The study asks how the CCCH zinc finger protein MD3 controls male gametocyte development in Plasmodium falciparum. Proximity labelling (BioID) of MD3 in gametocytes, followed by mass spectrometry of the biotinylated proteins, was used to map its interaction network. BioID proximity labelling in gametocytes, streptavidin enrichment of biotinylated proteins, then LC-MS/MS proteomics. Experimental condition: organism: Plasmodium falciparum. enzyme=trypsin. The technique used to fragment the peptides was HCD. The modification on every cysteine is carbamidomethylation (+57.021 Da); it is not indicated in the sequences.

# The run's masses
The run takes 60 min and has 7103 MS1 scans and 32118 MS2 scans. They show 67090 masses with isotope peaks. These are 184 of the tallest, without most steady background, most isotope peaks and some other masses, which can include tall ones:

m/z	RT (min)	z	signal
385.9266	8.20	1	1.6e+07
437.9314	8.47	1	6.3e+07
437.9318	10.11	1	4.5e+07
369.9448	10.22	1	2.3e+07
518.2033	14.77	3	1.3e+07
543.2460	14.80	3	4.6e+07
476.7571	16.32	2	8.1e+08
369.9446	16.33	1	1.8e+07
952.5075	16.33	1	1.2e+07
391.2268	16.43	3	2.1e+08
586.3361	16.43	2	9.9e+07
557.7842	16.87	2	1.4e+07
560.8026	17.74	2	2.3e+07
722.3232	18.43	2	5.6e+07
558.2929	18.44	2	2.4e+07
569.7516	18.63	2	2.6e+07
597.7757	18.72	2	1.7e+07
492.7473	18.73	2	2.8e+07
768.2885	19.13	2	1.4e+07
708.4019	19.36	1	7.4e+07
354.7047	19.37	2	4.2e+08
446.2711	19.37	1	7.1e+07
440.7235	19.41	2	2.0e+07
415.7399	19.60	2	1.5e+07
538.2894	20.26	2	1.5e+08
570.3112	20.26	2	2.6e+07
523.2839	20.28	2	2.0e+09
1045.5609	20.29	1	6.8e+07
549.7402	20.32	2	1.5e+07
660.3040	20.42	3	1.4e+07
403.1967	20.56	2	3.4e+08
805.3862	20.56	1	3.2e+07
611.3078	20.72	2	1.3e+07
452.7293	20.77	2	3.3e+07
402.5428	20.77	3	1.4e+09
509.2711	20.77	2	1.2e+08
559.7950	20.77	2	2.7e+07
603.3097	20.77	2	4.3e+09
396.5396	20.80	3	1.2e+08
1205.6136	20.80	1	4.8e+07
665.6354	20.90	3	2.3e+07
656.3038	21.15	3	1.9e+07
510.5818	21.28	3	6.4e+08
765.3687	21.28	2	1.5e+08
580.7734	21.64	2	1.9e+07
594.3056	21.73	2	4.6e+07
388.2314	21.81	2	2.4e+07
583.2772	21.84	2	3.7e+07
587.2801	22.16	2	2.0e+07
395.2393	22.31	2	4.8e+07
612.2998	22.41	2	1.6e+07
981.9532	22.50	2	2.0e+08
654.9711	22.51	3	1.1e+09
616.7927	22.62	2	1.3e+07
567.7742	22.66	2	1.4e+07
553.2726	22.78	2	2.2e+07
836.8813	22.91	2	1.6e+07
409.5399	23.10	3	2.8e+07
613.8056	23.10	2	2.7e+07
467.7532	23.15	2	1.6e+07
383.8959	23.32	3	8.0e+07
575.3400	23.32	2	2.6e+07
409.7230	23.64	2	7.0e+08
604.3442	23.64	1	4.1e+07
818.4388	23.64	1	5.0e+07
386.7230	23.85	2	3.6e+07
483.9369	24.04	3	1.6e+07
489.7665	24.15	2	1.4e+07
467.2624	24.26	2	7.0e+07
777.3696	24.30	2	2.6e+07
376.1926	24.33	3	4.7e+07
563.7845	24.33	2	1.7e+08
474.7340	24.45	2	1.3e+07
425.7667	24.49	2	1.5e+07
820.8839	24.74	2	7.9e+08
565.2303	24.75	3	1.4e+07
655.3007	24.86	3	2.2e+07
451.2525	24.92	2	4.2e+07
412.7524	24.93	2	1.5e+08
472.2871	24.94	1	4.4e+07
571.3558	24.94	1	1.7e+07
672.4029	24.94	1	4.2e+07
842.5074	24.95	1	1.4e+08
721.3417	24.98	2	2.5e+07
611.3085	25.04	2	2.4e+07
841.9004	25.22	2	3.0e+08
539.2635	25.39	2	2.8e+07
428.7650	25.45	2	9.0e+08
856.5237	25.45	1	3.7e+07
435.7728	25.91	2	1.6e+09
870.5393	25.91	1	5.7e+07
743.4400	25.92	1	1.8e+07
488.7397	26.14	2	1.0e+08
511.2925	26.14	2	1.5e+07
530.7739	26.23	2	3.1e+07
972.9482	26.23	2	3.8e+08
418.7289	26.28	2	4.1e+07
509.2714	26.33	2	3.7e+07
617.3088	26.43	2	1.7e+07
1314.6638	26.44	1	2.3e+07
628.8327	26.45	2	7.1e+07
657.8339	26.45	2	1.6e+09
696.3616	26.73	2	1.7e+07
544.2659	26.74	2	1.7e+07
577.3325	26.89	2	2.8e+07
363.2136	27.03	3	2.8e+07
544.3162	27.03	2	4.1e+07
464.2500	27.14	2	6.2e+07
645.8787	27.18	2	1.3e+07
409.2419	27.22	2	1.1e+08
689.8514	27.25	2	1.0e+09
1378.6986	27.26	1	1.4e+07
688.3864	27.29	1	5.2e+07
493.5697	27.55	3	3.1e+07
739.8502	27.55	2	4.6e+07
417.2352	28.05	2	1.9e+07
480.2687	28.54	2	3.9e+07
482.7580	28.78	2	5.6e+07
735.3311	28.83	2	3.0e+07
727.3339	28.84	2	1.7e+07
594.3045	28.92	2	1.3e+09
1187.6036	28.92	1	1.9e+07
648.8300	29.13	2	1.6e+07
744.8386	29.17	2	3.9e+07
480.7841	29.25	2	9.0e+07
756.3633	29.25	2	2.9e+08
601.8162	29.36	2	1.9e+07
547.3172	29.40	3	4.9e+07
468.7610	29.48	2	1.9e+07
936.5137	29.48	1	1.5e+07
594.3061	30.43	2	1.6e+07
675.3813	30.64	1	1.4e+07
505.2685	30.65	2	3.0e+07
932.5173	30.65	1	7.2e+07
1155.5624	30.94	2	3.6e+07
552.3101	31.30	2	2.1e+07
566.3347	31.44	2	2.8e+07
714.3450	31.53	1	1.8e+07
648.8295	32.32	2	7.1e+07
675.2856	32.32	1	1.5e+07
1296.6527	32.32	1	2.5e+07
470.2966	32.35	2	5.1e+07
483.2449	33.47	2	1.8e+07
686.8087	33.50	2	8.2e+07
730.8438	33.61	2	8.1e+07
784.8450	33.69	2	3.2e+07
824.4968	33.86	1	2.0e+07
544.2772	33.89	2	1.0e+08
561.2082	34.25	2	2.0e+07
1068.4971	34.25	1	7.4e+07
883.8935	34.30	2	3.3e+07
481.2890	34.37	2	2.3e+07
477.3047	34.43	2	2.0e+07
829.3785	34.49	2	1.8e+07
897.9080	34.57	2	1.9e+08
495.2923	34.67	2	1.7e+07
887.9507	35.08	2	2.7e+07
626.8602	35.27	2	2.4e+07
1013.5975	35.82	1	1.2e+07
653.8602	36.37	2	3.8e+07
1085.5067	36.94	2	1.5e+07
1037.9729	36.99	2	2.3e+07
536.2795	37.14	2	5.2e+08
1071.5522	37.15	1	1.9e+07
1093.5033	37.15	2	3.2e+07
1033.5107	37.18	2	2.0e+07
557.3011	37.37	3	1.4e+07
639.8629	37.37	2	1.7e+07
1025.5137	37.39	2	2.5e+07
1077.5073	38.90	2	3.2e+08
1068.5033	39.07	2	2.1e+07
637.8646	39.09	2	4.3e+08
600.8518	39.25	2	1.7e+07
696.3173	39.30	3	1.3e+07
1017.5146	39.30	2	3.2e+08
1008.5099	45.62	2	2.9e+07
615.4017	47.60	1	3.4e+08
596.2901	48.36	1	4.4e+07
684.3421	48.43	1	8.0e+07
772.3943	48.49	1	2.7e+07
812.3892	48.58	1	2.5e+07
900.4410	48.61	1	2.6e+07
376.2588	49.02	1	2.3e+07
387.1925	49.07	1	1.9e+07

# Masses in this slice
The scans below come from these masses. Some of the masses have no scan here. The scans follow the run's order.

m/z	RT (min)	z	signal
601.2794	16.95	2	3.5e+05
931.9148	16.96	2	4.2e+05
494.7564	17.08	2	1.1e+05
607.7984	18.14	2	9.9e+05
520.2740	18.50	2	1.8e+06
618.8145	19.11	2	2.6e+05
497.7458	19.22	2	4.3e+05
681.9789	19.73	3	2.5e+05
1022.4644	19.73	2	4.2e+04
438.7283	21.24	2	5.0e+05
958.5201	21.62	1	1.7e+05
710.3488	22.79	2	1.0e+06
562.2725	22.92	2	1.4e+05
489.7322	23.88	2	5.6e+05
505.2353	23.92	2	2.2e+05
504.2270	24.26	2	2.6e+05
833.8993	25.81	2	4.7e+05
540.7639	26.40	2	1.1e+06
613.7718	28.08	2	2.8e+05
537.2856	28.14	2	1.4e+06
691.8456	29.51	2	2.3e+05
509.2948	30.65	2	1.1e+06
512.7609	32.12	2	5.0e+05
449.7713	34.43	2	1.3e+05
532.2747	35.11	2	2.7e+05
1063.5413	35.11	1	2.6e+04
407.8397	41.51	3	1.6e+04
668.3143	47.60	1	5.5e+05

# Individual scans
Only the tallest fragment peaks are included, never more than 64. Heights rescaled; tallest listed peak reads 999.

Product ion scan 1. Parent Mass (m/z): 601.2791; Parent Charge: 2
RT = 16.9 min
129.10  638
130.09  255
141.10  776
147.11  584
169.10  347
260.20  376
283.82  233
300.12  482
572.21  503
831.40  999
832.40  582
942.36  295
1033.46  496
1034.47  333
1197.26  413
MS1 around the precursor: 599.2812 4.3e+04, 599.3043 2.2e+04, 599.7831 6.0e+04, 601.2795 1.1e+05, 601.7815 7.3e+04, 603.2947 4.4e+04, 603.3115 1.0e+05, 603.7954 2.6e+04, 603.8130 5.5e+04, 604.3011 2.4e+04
Peaks accounted for: y1 147.11 | y2 260.20 | y7 831.40 | y9 1033.46 | b2 169.10 | b9 942.36 | y1-H2O 129.10 | y1-NH3 130.09 | a2 141.10 | internal PSD 300.12 | internal PQCAD 572.21
Plausible peptides: {"APSDPQCADIK": "fairly confident"}

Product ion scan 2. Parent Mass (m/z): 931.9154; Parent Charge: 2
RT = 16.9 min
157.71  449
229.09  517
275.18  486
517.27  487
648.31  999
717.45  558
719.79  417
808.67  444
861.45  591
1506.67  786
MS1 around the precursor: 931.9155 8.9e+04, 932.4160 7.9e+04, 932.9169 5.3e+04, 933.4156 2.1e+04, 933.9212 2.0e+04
Peaks accounted for: y2 275.18 | y4 517.27 | y5 648.31 | y13 1506.67 | b2 229.09
Plausible peptides: {"NNQSGMNQQNVMNQQK": "fairly confident"}

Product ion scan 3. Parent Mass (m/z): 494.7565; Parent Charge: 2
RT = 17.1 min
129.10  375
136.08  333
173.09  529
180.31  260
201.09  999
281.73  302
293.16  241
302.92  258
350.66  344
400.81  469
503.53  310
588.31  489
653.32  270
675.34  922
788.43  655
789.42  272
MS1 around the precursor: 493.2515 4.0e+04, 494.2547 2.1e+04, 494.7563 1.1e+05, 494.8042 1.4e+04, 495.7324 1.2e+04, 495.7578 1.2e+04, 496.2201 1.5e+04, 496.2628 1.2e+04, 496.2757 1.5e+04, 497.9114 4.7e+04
Peaks accounted for: y5 588.31 | y6 675.34 | y7 788.43 | b2 201.09 | a2 173.09
Plausible peptides: {"AELSEGQVR": "fairly confident"}

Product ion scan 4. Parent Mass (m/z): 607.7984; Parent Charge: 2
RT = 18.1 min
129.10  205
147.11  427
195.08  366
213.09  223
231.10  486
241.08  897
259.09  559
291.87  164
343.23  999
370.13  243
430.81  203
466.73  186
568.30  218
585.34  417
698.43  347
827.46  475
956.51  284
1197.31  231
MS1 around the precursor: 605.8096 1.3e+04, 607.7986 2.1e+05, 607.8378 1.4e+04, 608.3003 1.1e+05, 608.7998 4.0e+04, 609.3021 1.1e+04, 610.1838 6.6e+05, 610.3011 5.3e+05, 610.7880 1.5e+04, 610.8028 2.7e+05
Peaks accounted for: y1 147.11 | y3 343.23 | y5 585.34 | y6 698.43 | y7 827.46 | y8 956.51 | b2 259.09 | y1-H2O 129.10 | y5-NH3 568.30 | b2-H2O 241.08 | b3-H2O 370.13 | a2 231.10
Plausible peptides: {"EEEEINQPVK": "confident"}

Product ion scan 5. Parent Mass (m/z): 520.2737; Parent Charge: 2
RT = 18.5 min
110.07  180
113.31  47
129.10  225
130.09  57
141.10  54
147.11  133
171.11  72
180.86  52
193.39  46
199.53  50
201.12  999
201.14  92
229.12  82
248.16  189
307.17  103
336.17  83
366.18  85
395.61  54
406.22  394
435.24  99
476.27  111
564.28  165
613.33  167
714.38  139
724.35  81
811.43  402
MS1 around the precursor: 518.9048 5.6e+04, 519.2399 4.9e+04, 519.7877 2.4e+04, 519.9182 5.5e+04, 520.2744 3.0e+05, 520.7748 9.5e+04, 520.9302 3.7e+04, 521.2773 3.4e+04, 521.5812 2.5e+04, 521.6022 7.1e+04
Peaks accounted for: y1 147.11 | y2 248.16 | y4 476.27 | y5 613.33 | y5²⁺ 307.17 | y6 714.38 | y7 811.43 | y7²⁺ 406.22 | b2 229.12 | b5 564.28 | y1-H2O 129.10 | y1-NH3 130.09 | a2 201.12 | internal PTH 336.17 | internal HVE 366.18 | internal PTHV 435.24 | immonium H 110.07
Plausible peptides: {"DLPTHVETK": "confident"}

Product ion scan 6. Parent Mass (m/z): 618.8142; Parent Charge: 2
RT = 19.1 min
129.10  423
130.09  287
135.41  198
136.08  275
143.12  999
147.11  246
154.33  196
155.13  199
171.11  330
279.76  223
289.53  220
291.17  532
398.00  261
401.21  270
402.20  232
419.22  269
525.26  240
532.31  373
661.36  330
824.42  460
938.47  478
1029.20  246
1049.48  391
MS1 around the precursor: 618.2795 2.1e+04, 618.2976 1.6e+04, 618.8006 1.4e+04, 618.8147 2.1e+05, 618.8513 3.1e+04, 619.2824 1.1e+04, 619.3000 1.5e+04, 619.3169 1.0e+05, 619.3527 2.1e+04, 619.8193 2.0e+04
Peaks accounted for: y1 147.11 | y3 291.17 | y4 419.22 | y5 532.31 | y6 661.36 | y7 824.42 | y8 938.47 | b2 171.11 | y1-H2O 129.10 | y1-NH3 130.09 | y4-H2O 401.21 | y4-NH3 402.20 | y9-NH3 1049.48 | y9-NH3²⁺ 525.26 | a2 143.12 | immonium Y 136.08
Plausible peptides: {"AVQNYELQGSK": "confident"}

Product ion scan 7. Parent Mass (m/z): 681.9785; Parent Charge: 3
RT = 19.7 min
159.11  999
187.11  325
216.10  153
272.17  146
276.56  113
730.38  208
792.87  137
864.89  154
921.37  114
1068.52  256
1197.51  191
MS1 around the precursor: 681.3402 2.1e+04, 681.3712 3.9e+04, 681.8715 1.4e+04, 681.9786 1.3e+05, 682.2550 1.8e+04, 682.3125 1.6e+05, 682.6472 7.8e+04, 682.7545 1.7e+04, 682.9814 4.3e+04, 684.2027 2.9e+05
Peaks accounted for: y2 272.17 | y6 730.38 | y9 1068.52 | y15²⁺ 792.87 | y17²⁺ 864.89 | b2 187.11 | a2 159.11
Plausible peptides: {"SVESGGTGDSVSNHESELPR": "fairly confident"}

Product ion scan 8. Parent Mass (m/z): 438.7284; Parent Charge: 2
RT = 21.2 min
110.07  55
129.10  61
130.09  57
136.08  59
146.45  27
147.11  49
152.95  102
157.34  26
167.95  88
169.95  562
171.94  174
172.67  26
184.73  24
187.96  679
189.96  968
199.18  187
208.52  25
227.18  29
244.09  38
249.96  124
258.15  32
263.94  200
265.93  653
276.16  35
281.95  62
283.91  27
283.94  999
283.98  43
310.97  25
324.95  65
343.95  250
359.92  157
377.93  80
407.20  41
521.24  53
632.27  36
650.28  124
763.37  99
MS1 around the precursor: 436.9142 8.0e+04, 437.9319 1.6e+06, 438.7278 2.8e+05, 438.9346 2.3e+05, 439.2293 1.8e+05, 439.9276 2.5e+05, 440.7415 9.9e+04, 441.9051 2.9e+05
Peaks accounted for: y1 147.11 | y2 276.16 | y3 407.20 | y4 521.24 | y5 650.28 | y6 763.37 | b2 227.18 | y1-H2O 129.10 | y1-NH3 130.09 | y2-H2O 258.15 | y5-H2O 632.27 | a2 199.18
Plausible peptides: {"LLENMEK": "fairly confident"}

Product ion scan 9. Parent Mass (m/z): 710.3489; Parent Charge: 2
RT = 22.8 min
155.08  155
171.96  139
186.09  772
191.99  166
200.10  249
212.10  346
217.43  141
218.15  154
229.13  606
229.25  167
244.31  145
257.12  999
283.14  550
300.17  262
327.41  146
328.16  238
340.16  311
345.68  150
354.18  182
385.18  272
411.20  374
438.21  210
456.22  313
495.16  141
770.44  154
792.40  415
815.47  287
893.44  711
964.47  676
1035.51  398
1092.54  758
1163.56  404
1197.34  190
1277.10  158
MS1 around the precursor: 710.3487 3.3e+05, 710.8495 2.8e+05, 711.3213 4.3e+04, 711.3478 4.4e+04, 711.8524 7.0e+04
Peaks accounted for: y2 218.15 | y8 792.40 | y9 893.44 | y10 964.47 | y11 1035.51 | y12 1092.54 | y13 1163.56 | b3 186.09 | b4 257.12 | b5 328.16 | b6 385.18 | b7 456.22 | b7-H2O 438.21 | a4 229.13 | a5 300.17 | internal GAA 200.10
Plausible peptides: {"AGGAAGAATGGMSEIAK": "confident"}

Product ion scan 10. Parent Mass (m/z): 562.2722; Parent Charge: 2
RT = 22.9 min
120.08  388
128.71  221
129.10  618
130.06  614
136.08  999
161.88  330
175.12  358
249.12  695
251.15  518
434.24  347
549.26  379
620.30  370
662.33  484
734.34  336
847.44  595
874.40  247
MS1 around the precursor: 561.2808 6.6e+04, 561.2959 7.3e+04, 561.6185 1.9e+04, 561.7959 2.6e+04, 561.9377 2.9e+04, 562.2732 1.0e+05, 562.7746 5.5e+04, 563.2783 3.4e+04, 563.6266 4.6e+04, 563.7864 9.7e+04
Peaks accounted for: y1 175.12 | y4 434.24 | y5 549.26 | y6 620.30 | y7 734.34 | y8 847.44 | a2 249.12 | immonium F 120.08
Plausible peptides: {"EFLNADTASR": "confident"}

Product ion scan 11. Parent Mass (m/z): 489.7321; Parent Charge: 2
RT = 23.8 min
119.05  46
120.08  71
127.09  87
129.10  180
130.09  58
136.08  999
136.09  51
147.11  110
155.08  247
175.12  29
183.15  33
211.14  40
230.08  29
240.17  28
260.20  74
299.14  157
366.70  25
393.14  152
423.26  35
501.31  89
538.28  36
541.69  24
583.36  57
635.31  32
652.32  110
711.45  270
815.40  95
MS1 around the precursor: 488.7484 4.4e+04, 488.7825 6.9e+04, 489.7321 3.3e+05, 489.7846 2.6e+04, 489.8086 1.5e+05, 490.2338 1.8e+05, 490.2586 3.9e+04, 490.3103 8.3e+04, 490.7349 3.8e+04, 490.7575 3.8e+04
Peaks accounted for: y1 147.11 | y2 260.20 | y3 423.26 | y4 538.28 | y5 652.32 | y6 815.40 | y1-H2O 129.10 | y1-NH3 130.09 | y5-NH3 635.31 | a2 299.14 | internal ND 230.08 | internal YND 393.14 | immonium Y 136.08
Plausible peptides: {"YYNDYLK": "confident"}

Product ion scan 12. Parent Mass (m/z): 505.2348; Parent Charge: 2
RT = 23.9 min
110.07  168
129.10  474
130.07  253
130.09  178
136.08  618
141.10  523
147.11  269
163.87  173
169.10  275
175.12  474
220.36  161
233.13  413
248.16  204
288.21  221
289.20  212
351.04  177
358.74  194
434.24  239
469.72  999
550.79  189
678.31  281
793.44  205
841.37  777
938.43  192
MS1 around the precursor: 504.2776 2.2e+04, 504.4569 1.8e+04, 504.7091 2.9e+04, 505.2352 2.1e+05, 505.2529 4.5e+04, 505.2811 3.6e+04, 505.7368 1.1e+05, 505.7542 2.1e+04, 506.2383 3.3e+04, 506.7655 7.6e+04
Peaks accounted for: y1 147.11 | y2 248.16 | y3 434.24 | y5 678.31 | y6 841.37 | y7 938.43 | y7²⁺ 469.72 | b2 169.10 | y1-H2O 129.10 | y1-NH3 130.09 | a2 141.10 | immonium Y 136.08
Plausible peptides: {"APYDEWTK": "confident"}

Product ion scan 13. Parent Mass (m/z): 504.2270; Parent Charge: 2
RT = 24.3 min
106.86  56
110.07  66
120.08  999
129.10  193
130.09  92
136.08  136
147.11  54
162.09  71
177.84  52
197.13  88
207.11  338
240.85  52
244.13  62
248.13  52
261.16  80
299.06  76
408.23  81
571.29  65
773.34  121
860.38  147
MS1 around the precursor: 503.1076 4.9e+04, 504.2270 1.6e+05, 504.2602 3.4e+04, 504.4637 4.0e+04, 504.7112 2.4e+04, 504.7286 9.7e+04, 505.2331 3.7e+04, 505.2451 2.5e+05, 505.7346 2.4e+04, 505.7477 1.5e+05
Peaks accounted for: y1 147.11 | y2 261.16 | y3 408.23 | y4 571.29 | y6 773.34 | y7 860.38 | y1-H2O 129.10 | y1-NH3 130.09 | y2-NH3 244.13 | a2 207.11 | immonium F 120.08 | immonium Y 136.08
Plausible peptides: {"FSSDYFNK": "confident"}

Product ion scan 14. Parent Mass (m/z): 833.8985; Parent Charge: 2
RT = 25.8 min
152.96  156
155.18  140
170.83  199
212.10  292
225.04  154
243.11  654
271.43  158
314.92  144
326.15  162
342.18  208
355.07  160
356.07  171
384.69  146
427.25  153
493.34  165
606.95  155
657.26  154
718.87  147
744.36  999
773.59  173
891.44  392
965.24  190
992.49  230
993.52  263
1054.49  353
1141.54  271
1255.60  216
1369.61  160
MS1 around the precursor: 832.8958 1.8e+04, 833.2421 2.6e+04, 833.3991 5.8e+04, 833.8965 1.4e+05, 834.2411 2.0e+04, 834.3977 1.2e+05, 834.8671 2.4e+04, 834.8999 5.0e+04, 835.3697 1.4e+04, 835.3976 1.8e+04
Peaks accounted for: y6 744.36 | y7 891.44 | y8 1054.49 | y9 1141.54 | y11 1369.61 | internal PNN 326.15
Plausible peptides: {"LSPNNSYFPNTQER": "fairly confident"}

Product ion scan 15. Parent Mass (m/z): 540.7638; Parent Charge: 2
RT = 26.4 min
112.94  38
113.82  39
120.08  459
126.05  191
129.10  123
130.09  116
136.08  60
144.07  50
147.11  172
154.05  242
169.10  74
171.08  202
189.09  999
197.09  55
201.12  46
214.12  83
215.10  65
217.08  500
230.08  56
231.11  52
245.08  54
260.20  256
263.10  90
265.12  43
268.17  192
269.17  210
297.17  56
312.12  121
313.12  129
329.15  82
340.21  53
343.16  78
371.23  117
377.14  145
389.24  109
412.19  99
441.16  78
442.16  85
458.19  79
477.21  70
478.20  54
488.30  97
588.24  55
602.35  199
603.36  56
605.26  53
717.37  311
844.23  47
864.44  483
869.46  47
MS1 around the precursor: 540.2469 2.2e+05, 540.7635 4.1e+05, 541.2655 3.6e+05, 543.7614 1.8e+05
Peaks accounted for: y1 147.11 | y2 260.20 | y3 389.24 | y4 488.30 | y5 602.35 | y6 717.37 | y7 864.44 | b2 217.08 | y1-H2O 129.10 | y1-NH3 130.09 | y3-H2O 371.23 | a2 189.09 | internal NV 214.12 | internal DN 230.08 | internal FD 263.10 | internal DNV 329.15 | internal NVE 343.16 | internal FDN 377.14 | internal DNVE 458.19 | immonium F 120.08
Plausible peptides: {"SEFDNVELK": "confident"}

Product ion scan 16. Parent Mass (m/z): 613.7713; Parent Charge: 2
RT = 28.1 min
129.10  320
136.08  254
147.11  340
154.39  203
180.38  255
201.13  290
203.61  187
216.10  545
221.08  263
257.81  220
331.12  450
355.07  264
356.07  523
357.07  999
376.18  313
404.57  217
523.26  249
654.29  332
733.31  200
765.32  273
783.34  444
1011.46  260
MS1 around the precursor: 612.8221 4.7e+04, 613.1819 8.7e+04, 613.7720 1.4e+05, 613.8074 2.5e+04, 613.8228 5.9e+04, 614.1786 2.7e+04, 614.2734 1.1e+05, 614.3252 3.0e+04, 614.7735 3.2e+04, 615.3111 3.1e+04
Peaks accounted for: y1 147.11 | y3 376.18 | y5 654.29 | y6 783.34 | y8 1011.46 | b2 216.10 | b3 331.12 | y1-H2O 129.10 | y6-H2O 765.32
Plausible peptides: {"TNDLEMFNDK": "confident"}

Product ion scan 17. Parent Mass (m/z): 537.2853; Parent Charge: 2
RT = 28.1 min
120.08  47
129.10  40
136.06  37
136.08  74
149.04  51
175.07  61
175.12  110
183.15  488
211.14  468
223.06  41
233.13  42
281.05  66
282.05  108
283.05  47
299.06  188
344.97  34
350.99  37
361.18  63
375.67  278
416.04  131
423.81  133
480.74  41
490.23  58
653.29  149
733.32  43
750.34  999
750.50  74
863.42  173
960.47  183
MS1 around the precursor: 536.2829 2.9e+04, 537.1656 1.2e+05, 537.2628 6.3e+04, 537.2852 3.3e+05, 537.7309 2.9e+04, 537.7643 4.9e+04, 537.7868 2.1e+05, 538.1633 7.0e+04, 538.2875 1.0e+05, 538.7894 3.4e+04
Peaks accounted for: y1 175.12 | y3 361.18 | y4 490.23 | y5 653.29 | y6 750.34 | y6²⁺ 375.67 | y7 863.42 | y8 960.47 | y8²⁺ 480.74 | b2 211.14 | y6-NH3 733.32 | a2 183.15 | immonium Y 136.08
Plausible peptides: {"IPLPYEGER": "confident"}

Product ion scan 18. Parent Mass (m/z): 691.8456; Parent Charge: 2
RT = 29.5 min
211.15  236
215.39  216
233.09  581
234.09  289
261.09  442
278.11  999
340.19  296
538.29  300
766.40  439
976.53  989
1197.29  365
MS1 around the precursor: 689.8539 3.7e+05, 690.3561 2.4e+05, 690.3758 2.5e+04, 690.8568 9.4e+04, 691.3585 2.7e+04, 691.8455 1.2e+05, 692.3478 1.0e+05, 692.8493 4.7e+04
Peaks accounted for: y4 538.29 | y6 766.40 | y8 976.53 | b2 278.11 | b2-NH3 261.09 | internal PI 211.15 | internal EPI 340.19
Plausible peptides: {"YNEPIEVEYVK": "fairly confident"}

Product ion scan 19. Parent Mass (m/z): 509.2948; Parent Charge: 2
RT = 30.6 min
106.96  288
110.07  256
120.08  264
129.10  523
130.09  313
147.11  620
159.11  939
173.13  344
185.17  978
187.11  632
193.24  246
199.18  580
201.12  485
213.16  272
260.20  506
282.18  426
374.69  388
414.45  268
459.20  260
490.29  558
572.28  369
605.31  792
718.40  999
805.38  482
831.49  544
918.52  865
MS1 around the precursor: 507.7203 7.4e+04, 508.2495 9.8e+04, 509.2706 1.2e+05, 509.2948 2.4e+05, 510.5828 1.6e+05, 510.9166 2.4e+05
Peaks accounted for: y1 147.11 | y2 260.20 | y4 490.29 | y5 605.31 | y6 718.40 | y7 831.49 | y8 918.52 | b2 187.11 | y1-H2O 129.10 | y1-NH3 130.09 | b3-H2O 282.18 | a2 159.11 | internal SL-CO 173.13 | internal SL 201.12
Plausible peptides: {"VSLIDTEIK": "confident"}

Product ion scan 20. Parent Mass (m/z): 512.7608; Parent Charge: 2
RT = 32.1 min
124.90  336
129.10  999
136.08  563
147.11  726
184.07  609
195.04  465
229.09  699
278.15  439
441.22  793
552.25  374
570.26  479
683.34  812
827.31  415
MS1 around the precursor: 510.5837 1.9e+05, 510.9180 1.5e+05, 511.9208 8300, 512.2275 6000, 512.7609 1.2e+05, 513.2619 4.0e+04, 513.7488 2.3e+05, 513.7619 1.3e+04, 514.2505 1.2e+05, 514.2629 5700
Peaks accounted for: y1 147.11 | y2 278.15 | y3 441.22 | y4 570.26 | y5 683.34 | b2 229.09 | y1-H2O 129.10 | y4-H2O 552.25 | immonium Y 136.08
Plausible peptides: {"NNLLEYMK": "confident"}

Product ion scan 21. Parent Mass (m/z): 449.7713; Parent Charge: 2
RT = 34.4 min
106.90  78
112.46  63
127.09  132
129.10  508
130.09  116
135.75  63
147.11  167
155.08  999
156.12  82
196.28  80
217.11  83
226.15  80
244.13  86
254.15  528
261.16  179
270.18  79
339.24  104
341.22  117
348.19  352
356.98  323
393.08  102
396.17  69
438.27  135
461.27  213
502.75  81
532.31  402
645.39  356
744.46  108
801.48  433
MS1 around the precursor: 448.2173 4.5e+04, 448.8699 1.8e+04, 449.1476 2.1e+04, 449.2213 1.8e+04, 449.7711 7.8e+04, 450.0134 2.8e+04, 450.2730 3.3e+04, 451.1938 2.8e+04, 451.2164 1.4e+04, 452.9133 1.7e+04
Peaks accounted for: y1 147.11 | y2 261.16 | y3 348.19 | y4 461.27 | y5 532.31 | y6 645.39 | y7 744.46 | y8 801.48 | b2 155.08 | b3 254.15 | b5 438.27 | y1-H2O 129.10 | y1-NH3 130.09 | y2-NH3 244.13 | a2 127.09 | a3 226.15 | internal GVL 270.18 | internal GVLA 341.22
Plausible peptides: {"PGVLALSNK": "confident"}

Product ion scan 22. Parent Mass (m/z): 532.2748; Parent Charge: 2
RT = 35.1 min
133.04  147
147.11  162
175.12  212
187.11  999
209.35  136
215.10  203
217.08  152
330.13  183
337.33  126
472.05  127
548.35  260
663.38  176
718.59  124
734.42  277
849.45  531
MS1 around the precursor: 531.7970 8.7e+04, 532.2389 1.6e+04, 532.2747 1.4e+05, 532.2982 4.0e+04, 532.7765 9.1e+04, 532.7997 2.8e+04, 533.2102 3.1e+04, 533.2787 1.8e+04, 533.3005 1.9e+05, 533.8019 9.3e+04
Peaks accounted for: y1 175.12 | y4 548.35 | y5 663.38 | y6 734.42 | y7 849.45 | b2 215.10 | b3 330.13 | a2 187.11
Plausible peptides: {"DVDADLFIR": "confident"}

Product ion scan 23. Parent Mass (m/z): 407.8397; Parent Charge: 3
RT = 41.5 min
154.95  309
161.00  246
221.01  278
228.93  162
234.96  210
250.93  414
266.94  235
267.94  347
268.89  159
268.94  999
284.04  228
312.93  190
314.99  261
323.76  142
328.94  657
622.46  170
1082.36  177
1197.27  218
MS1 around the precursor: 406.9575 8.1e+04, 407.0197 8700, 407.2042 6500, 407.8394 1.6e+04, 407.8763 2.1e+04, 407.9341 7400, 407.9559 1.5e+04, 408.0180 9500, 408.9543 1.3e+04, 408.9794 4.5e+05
Peaks accounted for: nothing assigned
Plausible peptides: unassigned

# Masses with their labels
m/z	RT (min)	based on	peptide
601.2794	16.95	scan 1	APSDPQCADIK
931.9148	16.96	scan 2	NNQSGMNQQNVMNQQK
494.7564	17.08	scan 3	AELSEGQVR
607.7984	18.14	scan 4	EEEEINQPVK
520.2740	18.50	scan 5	DLPTHVETK
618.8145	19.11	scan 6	AVQNYELQGSK
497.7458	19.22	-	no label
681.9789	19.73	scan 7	SVESGGTGDSVSNHESELPR
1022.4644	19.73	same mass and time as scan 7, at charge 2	SVESGGTGDSVSNHESELPR
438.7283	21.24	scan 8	LLENMEK
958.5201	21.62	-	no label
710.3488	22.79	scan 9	AGGAAGAATGGMSEIAK
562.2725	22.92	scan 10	EFLNADTASR
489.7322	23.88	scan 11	YYNDYLK
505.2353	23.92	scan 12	APYDEWTK
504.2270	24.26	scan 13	FSSDYFNK
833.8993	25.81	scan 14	LSPNNSYFPNTQER
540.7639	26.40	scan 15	SEFDNVELK
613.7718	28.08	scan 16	TNDLEMFNDK
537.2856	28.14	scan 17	IPLPYEGER
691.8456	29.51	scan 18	YNEPIEVEYVK
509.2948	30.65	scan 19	VSLIDTEIK
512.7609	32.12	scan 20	NNLLEYMK
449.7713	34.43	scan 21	PGVLALSNK
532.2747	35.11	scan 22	DVDADLFIR
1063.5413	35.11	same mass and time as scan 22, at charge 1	DVDADLFIR
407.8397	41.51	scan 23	no label
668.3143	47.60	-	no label